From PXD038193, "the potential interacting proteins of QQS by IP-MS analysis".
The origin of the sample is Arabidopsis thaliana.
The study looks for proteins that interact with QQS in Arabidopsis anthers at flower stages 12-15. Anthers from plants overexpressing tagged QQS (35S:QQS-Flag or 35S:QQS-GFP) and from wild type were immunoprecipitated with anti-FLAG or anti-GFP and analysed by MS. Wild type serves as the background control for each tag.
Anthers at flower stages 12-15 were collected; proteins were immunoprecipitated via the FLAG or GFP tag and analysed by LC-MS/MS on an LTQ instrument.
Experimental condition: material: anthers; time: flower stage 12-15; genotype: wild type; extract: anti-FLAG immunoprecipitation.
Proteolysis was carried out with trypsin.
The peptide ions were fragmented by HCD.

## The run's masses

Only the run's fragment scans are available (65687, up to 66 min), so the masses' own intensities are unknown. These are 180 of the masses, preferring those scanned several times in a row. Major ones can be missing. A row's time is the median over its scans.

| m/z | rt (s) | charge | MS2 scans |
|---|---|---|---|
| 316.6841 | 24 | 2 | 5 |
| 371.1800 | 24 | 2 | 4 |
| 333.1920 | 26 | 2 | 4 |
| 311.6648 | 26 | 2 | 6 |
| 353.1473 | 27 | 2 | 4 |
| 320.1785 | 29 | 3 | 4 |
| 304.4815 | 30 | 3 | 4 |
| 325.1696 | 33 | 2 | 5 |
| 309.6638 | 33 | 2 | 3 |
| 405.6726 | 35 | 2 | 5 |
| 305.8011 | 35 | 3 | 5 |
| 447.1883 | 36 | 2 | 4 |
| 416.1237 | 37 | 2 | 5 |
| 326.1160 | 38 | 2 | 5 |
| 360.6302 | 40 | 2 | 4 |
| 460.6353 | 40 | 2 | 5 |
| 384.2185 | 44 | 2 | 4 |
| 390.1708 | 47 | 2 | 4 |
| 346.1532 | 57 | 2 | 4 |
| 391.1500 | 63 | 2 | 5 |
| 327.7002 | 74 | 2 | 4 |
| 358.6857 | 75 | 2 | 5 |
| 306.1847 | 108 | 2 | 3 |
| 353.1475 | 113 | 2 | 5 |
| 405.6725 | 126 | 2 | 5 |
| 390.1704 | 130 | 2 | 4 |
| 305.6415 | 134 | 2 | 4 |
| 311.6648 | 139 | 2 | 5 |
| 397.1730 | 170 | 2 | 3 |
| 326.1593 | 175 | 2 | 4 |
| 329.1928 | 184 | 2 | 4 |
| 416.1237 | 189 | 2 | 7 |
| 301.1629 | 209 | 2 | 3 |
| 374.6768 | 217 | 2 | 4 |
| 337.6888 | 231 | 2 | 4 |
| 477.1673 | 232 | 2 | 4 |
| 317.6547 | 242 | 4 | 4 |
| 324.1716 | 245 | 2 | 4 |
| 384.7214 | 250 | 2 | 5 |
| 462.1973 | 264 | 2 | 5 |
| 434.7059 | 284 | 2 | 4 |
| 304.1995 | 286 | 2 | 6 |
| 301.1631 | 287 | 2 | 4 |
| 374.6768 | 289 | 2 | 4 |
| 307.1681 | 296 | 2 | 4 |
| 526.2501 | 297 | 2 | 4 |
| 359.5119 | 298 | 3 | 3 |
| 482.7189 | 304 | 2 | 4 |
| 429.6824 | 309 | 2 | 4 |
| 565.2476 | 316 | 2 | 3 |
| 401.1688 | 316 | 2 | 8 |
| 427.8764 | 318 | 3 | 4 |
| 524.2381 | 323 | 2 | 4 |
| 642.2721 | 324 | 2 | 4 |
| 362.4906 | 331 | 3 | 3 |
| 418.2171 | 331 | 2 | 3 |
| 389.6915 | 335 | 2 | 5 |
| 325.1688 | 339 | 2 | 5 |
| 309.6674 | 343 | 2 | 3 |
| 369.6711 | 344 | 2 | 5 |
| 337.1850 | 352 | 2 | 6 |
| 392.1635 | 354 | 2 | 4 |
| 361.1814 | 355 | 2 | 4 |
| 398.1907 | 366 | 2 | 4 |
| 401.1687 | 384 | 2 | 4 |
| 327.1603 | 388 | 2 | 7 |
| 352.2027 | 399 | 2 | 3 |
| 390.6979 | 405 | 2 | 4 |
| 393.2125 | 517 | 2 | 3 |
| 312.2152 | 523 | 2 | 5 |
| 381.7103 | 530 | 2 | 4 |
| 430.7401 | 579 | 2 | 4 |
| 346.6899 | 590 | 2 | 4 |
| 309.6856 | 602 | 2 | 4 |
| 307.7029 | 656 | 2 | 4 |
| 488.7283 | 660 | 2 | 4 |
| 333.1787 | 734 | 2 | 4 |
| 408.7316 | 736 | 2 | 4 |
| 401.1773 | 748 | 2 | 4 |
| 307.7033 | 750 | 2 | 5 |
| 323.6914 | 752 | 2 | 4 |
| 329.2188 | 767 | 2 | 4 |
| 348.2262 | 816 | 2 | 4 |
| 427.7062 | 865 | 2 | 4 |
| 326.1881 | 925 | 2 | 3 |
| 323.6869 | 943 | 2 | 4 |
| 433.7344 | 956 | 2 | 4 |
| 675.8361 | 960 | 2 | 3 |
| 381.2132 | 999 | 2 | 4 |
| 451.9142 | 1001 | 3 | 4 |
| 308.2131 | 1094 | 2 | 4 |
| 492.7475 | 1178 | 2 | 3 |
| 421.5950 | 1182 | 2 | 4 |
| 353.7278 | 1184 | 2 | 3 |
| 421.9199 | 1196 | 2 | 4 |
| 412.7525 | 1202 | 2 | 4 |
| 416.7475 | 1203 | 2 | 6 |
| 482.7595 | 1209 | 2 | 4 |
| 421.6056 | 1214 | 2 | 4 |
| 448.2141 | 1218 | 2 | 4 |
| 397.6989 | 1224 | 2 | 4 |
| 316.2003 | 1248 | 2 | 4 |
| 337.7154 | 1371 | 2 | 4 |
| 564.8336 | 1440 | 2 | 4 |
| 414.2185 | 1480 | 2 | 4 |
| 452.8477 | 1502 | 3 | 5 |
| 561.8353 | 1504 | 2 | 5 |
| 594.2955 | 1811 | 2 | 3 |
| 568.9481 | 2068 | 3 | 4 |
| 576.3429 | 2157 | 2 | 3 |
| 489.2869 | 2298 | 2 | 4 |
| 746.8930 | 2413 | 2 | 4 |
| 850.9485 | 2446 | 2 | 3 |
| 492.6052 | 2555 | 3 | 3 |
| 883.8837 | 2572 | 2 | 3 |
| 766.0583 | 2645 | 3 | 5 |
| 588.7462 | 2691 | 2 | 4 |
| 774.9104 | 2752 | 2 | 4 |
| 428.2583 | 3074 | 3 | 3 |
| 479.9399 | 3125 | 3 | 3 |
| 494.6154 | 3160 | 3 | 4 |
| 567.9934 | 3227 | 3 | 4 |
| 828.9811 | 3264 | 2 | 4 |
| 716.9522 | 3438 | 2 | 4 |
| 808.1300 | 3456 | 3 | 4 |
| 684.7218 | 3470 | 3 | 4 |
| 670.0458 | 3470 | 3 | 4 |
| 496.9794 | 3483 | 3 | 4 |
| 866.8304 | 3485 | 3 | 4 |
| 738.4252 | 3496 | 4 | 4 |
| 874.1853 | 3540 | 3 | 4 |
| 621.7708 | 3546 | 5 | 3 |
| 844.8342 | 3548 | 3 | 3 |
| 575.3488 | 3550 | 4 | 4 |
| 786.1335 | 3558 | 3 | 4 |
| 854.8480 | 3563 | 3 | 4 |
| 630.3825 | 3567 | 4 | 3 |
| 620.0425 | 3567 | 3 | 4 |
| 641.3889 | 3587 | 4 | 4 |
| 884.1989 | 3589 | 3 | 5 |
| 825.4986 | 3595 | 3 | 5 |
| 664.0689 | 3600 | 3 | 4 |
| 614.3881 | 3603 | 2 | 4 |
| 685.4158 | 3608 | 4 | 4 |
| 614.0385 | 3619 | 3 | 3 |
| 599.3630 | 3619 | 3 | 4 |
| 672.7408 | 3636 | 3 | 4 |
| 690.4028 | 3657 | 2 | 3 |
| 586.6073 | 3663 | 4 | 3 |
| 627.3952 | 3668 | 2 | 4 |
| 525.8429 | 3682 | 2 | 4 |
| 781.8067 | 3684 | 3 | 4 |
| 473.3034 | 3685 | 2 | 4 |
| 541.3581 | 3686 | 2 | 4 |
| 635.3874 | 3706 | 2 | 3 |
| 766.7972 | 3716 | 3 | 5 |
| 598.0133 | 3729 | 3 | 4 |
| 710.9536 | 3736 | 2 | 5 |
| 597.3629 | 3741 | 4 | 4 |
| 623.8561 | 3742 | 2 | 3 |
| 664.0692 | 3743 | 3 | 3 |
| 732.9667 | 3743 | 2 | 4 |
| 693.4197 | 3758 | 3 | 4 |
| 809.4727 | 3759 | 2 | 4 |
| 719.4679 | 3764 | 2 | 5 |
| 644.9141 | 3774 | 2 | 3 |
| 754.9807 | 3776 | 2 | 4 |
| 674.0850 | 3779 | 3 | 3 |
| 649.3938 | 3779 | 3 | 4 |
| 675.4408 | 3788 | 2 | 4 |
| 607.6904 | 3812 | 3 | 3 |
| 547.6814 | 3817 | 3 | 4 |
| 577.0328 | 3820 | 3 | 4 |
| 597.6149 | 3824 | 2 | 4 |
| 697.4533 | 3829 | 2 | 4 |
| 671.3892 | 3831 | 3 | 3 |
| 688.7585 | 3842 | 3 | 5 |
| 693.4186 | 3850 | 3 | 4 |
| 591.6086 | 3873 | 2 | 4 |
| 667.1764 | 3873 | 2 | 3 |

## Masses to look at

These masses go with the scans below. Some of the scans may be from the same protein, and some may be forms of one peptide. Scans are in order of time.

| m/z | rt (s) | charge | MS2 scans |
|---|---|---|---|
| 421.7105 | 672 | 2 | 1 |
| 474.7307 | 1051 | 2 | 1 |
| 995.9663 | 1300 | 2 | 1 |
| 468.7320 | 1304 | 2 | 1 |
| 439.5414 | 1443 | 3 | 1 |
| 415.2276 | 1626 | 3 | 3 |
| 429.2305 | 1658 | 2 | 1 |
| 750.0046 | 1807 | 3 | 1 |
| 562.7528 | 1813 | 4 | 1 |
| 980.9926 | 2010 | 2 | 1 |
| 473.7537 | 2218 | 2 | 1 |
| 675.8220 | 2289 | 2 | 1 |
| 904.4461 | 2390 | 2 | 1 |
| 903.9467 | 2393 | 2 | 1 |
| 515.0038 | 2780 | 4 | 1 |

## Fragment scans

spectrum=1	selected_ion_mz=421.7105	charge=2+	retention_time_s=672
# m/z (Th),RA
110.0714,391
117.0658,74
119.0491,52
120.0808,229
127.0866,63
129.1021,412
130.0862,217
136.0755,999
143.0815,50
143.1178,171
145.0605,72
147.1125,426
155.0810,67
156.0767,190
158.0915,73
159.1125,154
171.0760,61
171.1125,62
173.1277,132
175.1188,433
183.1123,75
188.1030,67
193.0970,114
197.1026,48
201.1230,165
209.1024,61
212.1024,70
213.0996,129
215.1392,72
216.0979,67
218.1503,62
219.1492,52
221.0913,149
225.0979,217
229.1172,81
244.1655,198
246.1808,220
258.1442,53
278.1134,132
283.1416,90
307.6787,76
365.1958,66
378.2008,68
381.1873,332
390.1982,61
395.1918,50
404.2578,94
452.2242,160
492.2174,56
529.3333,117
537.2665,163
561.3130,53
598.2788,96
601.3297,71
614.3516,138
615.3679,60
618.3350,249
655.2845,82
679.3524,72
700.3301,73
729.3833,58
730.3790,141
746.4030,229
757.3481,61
Assignments: 136.0755 -> imm. Y; 110.0714 -> imm. H; 381.1873 -> y_4; 156.0767 -> y_1; 452.2242 -> y_5; 221.0913 -> b_2; 278.1134 -> b_3; 213.0996 -> y_2; 193.0970 -> a_2; 679.3524 -> y_8
Match: YGGIAPAGH
How sure: 99%
Source protein: COP9 signalosome complex subunit 5a (CSN5A, Q8LAZ7)

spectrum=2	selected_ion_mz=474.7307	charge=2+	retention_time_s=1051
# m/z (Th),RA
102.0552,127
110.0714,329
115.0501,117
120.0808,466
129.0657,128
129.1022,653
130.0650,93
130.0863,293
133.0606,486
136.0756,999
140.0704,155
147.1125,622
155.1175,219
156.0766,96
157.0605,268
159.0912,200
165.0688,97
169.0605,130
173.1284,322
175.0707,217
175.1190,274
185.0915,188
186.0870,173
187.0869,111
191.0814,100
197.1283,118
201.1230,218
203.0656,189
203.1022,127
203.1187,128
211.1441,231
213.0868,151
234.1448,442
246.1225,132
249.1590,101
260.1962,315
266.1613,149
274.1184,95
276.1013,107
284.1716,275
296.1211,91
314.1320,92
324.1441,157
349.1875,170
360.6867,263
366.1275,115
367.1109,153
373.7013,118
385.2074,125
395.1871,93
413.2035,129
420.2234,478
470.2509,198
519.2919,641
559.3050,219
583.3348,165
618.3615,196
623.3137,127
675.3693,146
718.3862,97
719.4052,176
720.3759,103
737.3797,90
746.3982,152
Assignments: 136.0756 -> imm. Y; 129.1022 -> y_1-H2O; 147.1125 -> y_1; 110.0714 -> imm. H; 130.0863 -> y_1-NH3; 284.1716 -> y_2; 175.0707 -> a_2; 159.0912 -> imm. W; 470.2509 -> y_3; 203.0656 -> b_2; 583.3348 -> y_4; 746.3982 -> y_5; 266.1613 -> y_2-H2O; 373.7013 -> y_5 2+; 366.1275 -> b_3
Match: SDYLWHK
How sure: 99%
Source protein: Beta-galactosidase 9 (BGAL9, Q9SCV3)
Apparently also in the isolation window: ETTVVWSK (2+, m/z 475.25): 234.1448 -> y_2; 420.2234 -> y_3; 519.2919 -> y_4; 618.3615 -> y_5; 719.4052 -> y_6

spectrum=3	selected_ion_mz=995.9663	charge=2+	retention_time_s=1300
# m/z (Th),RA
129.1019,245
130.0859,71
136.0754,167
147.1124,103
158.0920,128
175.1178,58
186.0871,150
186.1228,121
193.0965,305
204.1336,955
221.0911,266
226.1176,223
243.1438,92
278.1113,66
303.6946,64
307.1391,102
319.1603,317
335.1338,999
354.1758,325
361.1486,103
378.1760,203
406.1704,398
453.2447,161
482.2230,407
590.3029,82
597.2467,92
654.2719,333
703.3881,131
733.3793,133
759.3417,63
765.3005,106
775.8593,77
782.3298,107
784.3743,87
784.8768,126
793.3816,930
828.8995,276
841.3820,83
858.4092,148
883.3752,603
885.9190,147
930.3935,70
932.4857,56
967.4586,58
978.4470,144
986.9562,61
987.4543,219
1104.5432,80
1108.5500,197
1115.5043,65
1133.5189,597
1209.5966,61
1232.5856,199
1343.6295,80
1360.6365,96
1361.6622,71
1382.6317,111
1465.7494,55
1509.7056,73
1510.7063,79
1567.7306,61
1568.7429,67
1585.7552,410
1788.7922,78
Assignments: 335.1338 -> b_3; 204.1336 -> y_2; 793.3816 -> y_14 2+; 883.3752 -> y_8; 1133.5189 -> y_10; 1585.7552 -> y_14; 482.2230 -> y_4; 406.1704 -> b_4; 654.2719 -> y_6; 354.1758 -> int(PQQ); 319.1603 -> y_3; 193.0965 -> a_2; 828.8995 -> y_15 2+; 221.0911 -> b_2; 129.1019 -> y_1-H2O; 226.1176 -> int(PQ); 987.4543 -> prec-NH3 2+; 378.1760 -> a_4; 1232.5856 -> y_11; 1108.5500 -> b_10; 136.0754 -> imm. Y; 453.2447 -> int(PQQV); 186.0871 -> int(NA); 858.4092 -> b_8; 885.9190 -> y_16 2+; 978.4470 -> b_9-NH3; 703.3881 -> int(PQQVHI); 158.0920 -> int(NA-CO); 784.8768 -> y_14-H2O 2+ isotope; 186.1228 -> y_2-H2O; 782.3298 -> y_7; 765.3005 -> y_7-NH3; 147.1124 -> y_1; 307.1391 -> a_3; 1360.6365 -> y_12; 597.2467 -> y_5; 784.3743 -> y_14-H2O 2+; 841.3820 -> b_8-NH3; 590.3029 -> int(PQQVH); 1343.6295 -> y_12-NH3; 1510.7063 -> b_14 isotope; 1509.7056 -> b_14; 130.0859 -> y_1-NH3; 1568.7429 -> y_14-NH3; 278.1113 -> int(YN); 1115.5043 -> y_10-H2O; 759.3417 -> b_7; 986.9562 -> prec-H2O 2+; 1209.5966 -> b_11; 967.4586 -> y_17 2+
Match: GYNAPQQVHITQGDYDGK
How sure: 99%
Source protein: Bifunctional purple acid phosphatase 26 (PAP26, Q949Y3)

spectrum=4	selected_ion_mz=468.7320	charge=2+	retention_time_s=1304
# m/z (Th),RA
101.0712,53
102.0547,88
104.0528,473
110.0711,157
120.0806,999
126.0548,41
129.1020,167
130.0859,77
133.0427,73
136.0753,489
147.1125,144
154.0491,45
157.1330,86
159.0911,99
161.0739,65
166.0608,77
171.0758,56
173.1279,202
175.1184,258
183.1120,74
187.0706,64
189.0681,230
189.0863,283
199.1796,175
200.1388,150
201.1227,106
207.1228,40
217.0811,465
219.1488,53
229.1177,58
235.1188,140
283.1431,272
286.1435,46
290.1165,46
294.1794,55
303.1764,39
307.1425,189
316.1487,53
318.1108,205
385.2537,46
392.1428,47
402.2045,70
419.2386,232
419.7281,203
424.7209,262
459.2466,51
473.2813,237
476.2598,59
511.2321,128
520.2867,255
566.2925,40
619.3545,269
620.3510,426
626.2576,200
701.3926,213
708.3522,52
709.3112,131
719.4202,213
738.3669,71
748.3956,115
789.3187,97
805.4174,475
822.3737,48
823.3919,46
Assignments: 120.0806 -> imm. F; 805.4174 -> y_7; 104.0528 -> imm. M; 619.3545 -> y_5; 175.1184 -> y_1; 520.2867 -> y_4; 419.2386 -> y_3; 189.0681 -> b_2; 318.1108 -> b_3; 748.3956 -> y_6; 102.0547 -> imm. E; 161.0739 -> a_2; 290.1165 -> a_3
Match: MGEVTPFR
How sure: 99%
Source protein: Bifunctional purple acid phosphatase 26 (PAP26, Q949Y3)

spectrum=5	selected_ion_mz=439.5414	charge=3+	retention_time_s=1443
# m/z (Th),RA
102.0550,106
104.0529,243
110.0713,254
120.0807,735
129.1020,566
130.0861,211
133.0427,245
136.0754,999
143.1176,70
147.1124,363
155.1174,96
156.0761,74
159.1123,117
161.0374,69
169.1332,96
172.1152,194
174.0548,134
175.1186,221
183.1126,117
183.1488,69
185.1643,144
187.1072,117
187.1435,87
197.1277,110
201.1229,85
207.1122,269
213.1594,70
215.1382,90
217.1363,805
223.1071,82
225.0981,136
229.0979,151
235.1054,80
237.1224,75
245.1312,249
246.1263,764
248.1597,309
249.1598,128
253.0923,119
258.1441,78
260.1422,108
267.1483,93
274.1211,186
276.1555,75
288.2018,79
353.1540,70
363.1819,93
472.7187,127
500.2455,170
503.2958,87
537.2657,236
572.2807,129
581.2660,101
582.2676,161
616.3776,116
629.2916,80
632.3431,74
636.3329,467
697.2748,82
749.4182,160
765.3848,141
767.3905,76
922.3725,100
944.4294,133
Assignments: 246.1263 -> a_2; 129.1020 -> y_1-H2O; 147.1124 -> y_1; 248.1597 -> y_2; 110.0713 -> imm. H; 133.0427 -> a_1; 130.0861 -> y_1-NH3; 274.1211 -> b_2; 500.2455 -> y_4; 944.4294 -> y_8; 472.7187 -> y_8 2+; 102.0550 -> imm. E; 629.2916 -> y_5
Match: C(cam)LVSDLEHDTK
How sure: 99%
Source protein: Bifunctional purple acid phosphatase 26 (PAP26, Q949Y3)

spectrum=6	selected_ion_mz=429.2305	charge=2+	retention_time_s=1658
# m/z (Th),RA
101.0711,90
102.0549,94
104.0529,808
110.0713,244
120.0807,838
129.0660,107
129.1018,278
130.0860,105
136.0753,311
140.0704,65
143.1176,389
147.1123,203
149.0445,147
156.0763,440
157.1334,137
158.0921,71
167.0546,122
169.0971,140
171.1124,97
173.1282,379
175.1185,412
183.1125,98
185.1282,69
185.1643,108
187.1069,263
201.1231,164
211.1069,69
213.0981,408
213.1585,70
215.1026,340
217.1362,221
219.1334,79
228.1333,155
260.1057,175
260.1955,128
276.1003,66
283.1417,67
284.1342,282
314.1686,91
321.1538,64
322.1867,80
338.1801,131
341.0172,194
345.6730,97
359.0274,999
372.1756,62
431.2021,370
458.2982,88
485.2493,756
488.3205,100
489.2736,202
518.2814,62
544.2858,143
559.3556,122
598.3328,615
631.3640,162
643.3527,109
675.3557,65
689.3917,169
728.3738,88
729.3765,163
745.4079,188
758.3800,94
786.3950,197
Assignments: 120.0807 -> imm. F; 156.0763 -> y_1; 213.0981 -> y_2; 431.2021 -> y_4; 215.1026 -> b_2; 284.1342 -> y_3; 187.1069 -> a_2; 110.0713 -> imm. H; 544.2858 -> y_5; 643.3527 -> y_6; 758.3800 -> y_7; 314.1686 -> b_3
Match: VDVIFAGH
How sure: 99%
Source protein: Bifunctional purple acid phosphatase 26 (PAP26, Q949Y3)

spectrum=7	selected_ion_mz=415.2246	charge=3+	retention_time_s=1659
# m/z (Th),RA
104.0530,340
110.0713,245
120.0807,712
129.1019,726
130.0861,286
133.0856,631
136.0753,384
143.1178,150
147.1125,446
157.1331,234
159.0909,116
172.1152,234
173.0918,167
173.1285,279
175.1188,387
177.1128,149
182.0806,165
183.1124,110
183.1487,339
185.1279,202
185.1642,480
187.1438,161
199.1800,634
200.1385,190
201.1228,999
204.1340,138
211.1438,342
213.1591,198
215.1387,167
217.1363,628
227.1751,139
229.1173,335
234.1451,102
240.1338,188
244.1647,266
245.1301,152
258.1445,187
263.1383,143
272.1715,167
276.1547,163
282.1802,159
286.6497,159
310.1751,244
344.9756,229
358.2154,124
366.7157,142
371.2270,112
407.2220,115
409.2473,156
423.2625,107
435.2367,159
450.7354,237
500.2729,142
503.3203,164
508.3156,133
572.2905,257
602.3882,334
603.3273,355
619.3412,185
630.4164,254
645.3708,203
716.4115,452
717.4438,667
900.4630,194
Assignments: 217.1363 -> a_2; 175.1188 -> y_1; 136.0753 -> imm. Y; 104.0530 -> imm. M; 572.2905 -> y_4; 110.0713 -> imm. H; 450.7354 -> y_8 2+; 900.4630 -> y_8; 240.1338 -> int(VSA-H2O); 258.1445 -> int(VSA); 272.1715 -> y_2; 286.6497 -> y_4 2+; 435.2367 -> y_3; 245.1301 -> b_2; 500.2729 -> y_9 2+; 407.2220 -> y_7 2+; 371.2270 -> int(LVSA)
Match: MLVSAGIHYPR
How sure: 99%
Source protein: Beta-galactosidase 9 (BGAL9, Q9SCV3)

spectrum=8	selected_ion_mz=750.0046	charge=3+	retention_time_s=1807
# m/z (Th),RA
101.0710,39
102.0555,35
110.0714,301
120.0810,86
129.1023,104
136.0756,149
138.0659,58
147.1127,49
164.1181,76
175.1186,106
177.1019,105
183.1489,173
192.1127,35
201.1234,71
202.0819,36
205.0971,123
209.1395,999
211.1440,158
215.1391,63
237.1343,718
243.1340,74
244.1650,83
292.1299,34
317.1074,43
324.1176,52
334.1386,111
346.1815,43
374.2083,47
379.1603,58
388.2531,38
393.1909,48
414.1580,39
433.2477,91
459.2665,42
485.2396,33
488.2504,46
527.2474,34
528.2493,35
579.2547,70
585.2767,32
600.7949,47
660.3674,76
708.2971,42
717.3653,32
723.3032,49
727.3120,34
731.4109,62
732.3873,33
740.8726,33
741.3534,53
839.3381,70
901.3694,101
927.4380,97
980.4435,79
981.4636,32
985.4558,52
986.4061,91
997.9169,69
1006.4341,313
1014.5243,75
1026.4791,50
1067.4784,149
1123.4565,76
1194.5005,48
Assignments: 209.1395 -> a_2; 237.1343 -> b_2; 1006.4341 -> y_17 2+; 110.0714 -> imm. H; 183.1489 -> int(PI-CO); 211.1440 -> int(PI); 136.0756 -> imm. Y; 175.1186 -> y_1; 901.3694 -> y_15 2+; 986.4061 -> y_8; 120.0810 -> imm. F; 1123.4565 -> y_9; 579.2547 -> y_5; 839.3381 -> y_7; 997.9169 -> y_17-NH3 2+; 1194.5005 -> y_10; 393.1909 -> y_3; 374.2083 -> int(PIY); 488.2504 -> int(PIYN); 708.2971 -> y_6; 202.0819 -> int(NS); 102.0555 -> imm. E
Match: HVPIYNSNEAHFMEGESMR
How sure: 99%
Source protein: Bifunctional purple acid phosphatase 26 (PAP26, Q949Y3)

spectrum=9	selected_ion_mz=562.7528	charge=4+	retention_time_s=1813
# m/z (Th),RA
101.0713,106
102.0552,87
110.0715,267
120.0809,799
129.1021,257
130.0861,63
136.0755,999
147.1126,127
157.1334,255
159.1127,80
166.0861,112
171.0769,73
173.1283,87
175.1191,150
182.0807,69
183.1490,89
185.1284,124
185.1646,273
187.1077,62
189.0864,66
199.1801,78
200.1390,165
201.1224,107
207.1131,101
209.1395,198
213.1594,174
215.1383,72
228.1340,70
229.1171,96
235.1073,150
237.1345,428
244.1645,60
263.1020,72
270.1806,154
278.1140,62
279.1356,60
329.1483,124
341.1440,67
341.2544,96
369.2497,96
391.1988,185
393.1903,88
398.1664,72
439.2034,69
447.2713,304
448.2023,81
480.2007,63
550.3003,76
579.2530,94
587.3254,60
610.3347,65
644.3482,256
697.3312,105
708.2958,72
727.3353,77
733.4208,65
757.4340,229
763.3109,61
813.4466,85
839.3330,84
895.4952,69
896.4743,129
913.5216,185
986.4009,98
Same neutral mass as scan 8, at another charge and at about the same time. Shared peaks include that scan's b_2, y_1, y_3, y_5, y_6, y_7 and y_8.
Assignments: 136.0755 -> imm. Y; 120.0809 -> imm. F; 237.1345 -> b_2; 447.2713 -> b_4; 110.0715 -> imm. H; 209.1395 -> a_2; 391.1988 -> int(IYN); 175.1191 -> y_1; 986.4009 -> y_8; 579.2530 -> y_5; 393.1903 -> y_3; 102.0552 -> imm. E; 839.3330 -> y_7; 708.2958 -> y_6; 610.3347 -> b_5; 278.1140 -> int(YN)
Match: HVPIYNSNEAHFMEGESMR
How sure: 99%
Source protein: Bifunctional purple acid phosphatase 26 (PAP26, Q949Y3)

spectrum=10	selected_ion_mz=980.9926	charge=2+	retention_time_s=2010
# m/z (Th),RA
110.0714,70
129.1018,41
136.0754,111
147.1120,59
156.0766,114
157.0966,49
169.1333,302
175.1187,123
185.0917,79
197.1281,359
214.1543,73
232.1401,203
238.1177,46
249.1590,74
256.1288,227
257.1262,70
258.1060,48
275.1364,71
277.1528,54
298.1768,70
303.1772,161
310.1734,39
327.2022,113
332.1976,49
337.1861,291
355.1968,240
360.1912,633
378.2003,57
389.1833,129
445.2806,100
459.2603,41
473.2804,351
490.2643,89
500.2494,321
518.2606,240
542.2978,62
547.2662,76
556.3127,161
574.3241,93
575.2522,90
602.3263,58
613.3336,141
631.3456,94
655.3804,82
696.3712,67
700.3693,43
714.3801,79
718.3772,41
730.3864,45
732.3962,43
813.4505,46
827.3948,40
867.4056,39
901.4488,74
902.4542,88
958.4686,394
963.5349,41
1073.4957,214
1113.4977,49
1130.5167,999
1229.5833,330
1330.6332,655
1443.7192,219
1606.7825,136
Assignments: 1130.5167 -> y_12; 1330.6332 -> y_14; 360.1912 -> int(PVY); 958.4686 -> y_10; 197.1281 -> int(PV); 473.2804 -> y_5; 1229.5833 -> y_13; 500.2494 -> b_5-H2O; 169.1333 -> int(PV-CO); 337.1861 -> b_4-H2O; 518.2606 -> b_5; 355.1968 -> b_4; 256.1288 -> b_3; 1443.7192 -> y_15; 1073.4957 -> y_11; 232.1401 -> y_2; 303.1772 -> y_3; 613.3336 -> b_6-H2O; 1606.7825 -> y_16; 175.1187 -> y_1; 327.2022 -> a_4; 136.0754 -> imm. Y; 631.3456 -> b_6; 574.3241 -> int(PVYIT); 490.2643 -> a_5; 714.3801 -> b_7-H2O; 901.4488 -> y_9; 249.1590 -> int(YI-CO); 602.3263 -> y_6; 378.2003 -> int(YIT); 277.1528 -> int(YI); 1113.4977 -> y_12-NH3; 157.0966 -> int(VG); 258.1060 -> int(QE); 813.4505 -> b_8-H2O; 238.1177 -> b_3-H2O; 730.3864 -> y_7; 732.3962 -> b_7; 129.1018 -> int(VG-CO); 827.3948 -> y_8-NH3
Match: SAPVYITVGDGGNQEGLAGR
How sure: 99%
Source protein: Bifunctional purple acid phosphatase 26 (PAP26, Q949Y3)

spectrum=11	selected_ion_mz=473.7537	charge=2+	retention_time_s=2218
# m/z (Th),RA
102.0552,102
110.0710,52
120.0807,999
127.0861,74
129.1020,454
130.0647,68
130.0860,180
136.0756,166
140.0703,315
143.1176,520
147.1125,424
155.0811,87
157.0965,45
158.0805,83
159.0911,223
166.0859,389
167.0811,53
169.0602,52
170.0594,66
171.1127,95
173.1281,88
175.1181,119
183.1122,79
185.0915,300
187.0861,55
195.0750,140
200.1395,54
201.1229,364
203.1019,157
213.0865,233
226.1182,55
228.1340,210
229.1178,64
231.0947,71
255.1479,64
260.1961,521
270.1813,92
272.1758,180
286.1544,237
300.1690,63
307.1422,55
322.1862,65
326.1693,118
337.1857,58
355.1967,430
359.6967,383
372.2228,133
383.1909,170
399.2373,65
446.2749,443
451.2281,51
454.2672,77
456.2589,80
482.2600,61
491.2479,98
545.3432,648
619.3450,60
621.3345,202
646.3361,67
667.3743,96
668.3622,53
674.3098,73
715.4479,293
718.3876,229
Assignments: 120.0807 -> imm. F; 355.1967 -> a_4; 359.6967 -> y_6 2+; 201.1229 -> a_2; 718.3876 -> y_6; 621.3345 -> y_5; 383.1909 -> b_4; 175.1181 -> y_1; 326.1693 -> b_3; 102.0552 -> imm. E; 322.1862 -> y_2; 229.1178 -> b_2; 451.2281 -> y_3
Match: DIPGIEFR
How sure: 99%
Source protein: Beta-galactosidase 9 (BGAL9, Q9SCV3)

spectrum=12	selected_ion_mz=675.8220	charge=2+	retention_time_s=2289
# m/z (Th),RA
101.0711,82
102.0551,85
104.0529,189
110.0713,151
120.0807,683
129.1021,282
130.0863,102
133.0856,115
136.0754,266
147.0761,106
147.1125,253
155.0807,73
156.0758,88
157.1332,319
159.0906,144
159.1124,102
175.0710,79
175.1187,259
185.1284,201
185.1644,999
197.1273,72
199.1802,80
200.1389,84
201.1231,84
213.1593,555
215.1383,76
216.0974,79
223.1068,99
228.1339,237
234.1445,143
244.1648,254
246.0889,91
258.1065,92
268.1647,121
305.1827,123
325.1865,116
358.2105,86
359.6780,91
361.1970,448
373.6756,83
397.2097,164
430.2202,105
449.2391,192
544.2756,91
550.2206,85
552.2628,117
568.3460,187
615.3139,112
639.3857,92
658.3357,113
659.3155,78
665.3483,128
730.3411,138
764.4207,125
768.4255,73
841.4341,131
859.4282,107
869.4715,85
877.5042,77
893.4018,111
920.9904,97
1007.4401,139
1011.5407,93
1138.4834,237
Assignments: 185.1644 -> a_2; 120.0807 -> imm. F; 213.1593 -> b_2; 129.1021 -> y_1-H2O; 136.0754 -> imm. Y; 147.1125 -> y_1; 1138.4834 -> y_9; 104.0529 -> imm. M; 397.2097 -> y_3; 234.1445 -> y_2; 1007.4401 -> y_8; 730.3411 -> y_6; 615.3139 -> y_5; 893.4018 -> y_7; 130.0863 -> y_1-NH3; 544.2756 -> y_4
Match: IVMNYDAFYSK
How sure: 99%
Source protein: Uncharacterized protein F17J6.9 (F17J6.9, Q9C6Q0)

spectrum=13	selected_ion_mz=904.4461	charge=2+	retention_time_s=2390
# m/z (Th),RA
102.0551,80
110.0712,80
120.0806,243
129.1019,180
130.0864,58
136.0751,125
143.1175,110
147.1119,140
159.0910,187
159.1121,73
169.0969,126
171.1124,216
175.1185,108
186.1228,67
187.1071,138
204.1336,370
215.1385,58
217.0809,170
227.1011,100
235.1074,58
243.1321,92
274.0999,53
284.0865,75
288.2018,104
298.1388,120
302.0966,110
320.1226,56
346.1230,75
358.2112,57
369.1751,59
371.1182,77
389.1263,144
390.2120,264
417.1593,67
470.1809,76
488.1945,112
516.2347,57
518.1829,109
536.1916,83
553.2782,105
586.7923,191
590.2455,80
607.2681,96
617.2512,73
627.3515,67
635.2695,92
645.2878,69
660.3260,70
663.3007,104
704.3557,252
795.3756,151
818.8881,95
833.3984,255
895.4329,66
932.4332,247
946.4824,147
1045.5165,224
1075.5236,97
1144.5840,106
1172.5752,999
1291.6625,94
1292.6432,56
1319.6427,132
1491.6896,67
Assignments: 204.1336 -> y_2; 390.2120 -> y_3; 932.4332 -> y_7; 120.0806 -> imm. F; 1045.5165 -> y_8; 171.1124 -> b_2; 159.0910 -> imm. W; 129.1019 -> y_1-H2O; 795.3756 -> y_6; 147.1119 -> y_1; 187.1071 -> y_2-NH3; 136.0751 -> imm. Y; 143.1175 -> a_2; 1144.5840 -> y_9; 553.2782 -> y_4; 663.3007 -> b_6; 818.8881 -> y_13 2+; 1291.6625 -> y_10; 102.0551 -> imm. E; 110.0712 -> imm. H; 346.1230 -> int(TDE); 645.2878 -> b_6-H2O; 417.1593 -> int(ATDE); 186.1228 -> y_2-H2O; 895.4329 -> prec-NH3 2+; 369.1751 -> b_4-H2O; 130.0864 -> y_1-NH3
Match: VATDEFVLHNQYWGK at M+1
How sure: 99%
Source protein: Bifunctional purple acid phosphatase 26 (PAP26, Q949Y3)

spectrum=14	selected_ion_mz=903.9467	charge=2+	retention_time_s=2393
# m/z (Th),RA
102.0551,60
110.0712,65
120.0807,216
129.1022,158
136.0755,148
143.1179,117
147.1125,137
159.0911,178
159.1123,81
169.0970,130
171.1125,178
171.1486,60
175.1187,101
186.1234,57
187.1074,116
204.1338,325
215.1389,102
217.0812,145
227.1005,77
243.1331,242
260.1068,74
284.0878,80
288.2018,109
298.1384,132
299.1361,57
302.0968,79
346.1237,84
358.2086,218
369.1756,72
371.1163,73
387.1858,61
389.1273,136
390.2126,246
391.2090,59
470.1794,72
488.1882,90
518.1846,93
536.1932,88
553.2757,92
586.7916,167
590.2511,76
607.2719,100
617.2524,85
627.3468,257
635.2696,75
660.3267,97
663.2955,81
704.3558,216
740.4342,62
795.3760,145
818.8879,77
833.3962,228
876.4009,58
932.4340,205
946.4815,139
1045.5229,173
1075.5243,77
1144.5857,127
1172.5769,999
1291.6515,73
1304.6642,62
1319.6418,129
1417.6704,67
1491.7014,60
Assignments: 204.1338 -> y_2; 390.2126 -> y_3; 120.0807 -> imm. F; 932.4340 -> y_7; 159.0911 -> imm. W; 171.1125 -> b_2; 1045.5229 -> y_8; 129.1022 -> y_1-H2O; 136.0755 -> imm. Y; 795.3760 -> y_6; 147.1125 -> y_1; 1144.5857 -> y_9; 143.1179 -> a_2; 187.1074 -> y_2-NH3; 553.2757 -> y_4; 346.1237 -> int(TDE); 663.2955 -> b_6; 818.8879 -> y_13 2+; 1291.6515 -> y_10; 369.1756 -> b_4-H2O; 1417.6704 -> b_12; 110.0712 -> imm. H; 387.1858 -> b_4; 102.0551 -> imm. E; 186.1234 -> y_2-H2O
Match: VATDEFVLHNQYWGK
How sure: 99%
Source protein: Bifunctional purple acid phosphatase 26 (PAP26, Q949Y3)

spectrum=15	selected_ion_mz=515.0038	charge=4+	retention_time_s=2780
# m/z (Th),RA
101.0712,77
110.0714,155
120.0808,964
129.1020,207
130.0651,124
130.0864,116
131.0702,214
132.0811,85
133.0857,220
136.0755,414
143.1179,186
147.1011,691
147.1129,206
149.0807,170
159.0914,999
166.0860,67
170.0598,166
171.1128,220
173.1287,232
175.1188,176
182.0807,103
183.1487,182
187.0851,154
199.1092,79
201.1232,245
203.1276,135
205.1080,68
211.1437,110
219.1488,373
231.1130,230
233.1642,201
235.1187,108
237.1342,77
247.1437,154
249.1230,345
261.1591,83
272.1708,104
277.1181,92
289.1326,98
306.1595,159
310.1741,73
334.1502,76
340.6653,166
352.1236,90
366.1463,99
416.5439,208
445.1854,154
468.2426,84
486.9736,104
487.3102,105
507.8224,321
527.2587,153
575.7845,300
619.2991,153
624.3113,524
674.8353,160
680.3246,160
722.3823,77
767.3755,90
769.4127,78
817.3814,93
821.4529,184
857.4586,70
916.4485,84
Assignments: 159.0914 -> imm. W; 120.0808 -> imm. F; 624.3113 -> y_11 2+; 136.0755 -> imm. Y; 219.1488 -> int(FV-CO); 249.1230 -> a_2; 575.7845 -> y_10 2+; 201.1232 -> int(VT); 173.1287 -> int(VT-CO); 416.5439 -> y_11 3+; 129.1020 -> y_1-H2O; 147.1129 -> y_1; 340.6653 -> y_6 2+; 674.8353 -> y_12 2+; 680.3246 -> y_6; 110.0714 -> imm. H; 247.1437 -> int(FV); 445.1854 -> b_3-H2O; 527.2587 -> y_9 2+; 130.0864 -> y_1-NH3; 235.1187 -> int(PH); 817.3814 -> y_7; 277.1181 -> b_2; 916.4485 -> y_8; 468.2426 -> y_4; 199.1092 -> y_3 2+; 237.1342 -> int(HV); 310.1741 -> y_2
Match: EFWFVTPPHVHPDASYK
How sure: 99%
Source protein: Bifunctional purple acid phosphatase 26 (PAP26, Q949Y3)

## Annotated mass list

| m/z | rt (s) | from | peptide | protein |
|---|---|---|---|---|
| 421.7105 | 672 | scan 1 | YGGIAPAGH | CSN5A |
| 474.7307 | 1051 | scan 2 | SDYLWHK | BGAL9 |
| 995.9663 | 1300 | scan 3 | GYNAPQQVHITQGDYDGK | PAP26 |
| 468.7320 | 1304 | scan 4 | MGEVTPFR | PAP26 |
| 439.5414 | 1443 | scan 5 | C(cam)LVSDLEHDTK | PAP26 |
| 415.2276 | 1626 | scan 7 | MLVSAGIHYPR | BGAL9 |
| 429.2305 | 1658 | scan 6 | VDVIFAGH | PAP26 |
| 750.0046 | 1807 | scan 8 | HVPIYNSNEAHFMEGESMR | PAP26 |
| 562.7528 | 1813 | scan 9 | HVPIYNSNEAHFMEGESMR | PAP26 |
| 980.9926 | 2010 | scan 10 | SAPVYITVGDGGNQEGLAGR | PAP26 |
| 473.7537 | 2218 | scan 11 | DIPGIEFR | BGAL9 |
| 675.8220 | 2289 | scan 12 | IVMNYDAFYSK | F17J6.9 |
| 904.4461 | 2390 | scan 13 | VATDEFVLHNQYWGK at M+1 | PAP26 |
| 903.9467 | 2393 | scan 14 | VATDEFVLHNQYWGK | PAP26 |
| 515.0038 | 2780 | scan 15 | EFWFVTPPHVHPDASYK | PAP26 |

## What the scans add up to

- Scans 2, 7 and 11: 3 peptides of Beta-galactosidase 9 (BGAL9, Q9SCV3). These scans cover residues 53-63, 145-152 and 502-508 of its 887 residues.
- Scans 3, 4, 5, 6, 8, 9, 10, 13, 14 and 15: 8 peptides of Bifunctional purple acid phosphatase 26 (PAP26, Q949Y3). These scans cover residues 50-67, 117-127, 140-156, 236-243, 312-330, 342-349, 378-397 and 439-453 of its 475 residues.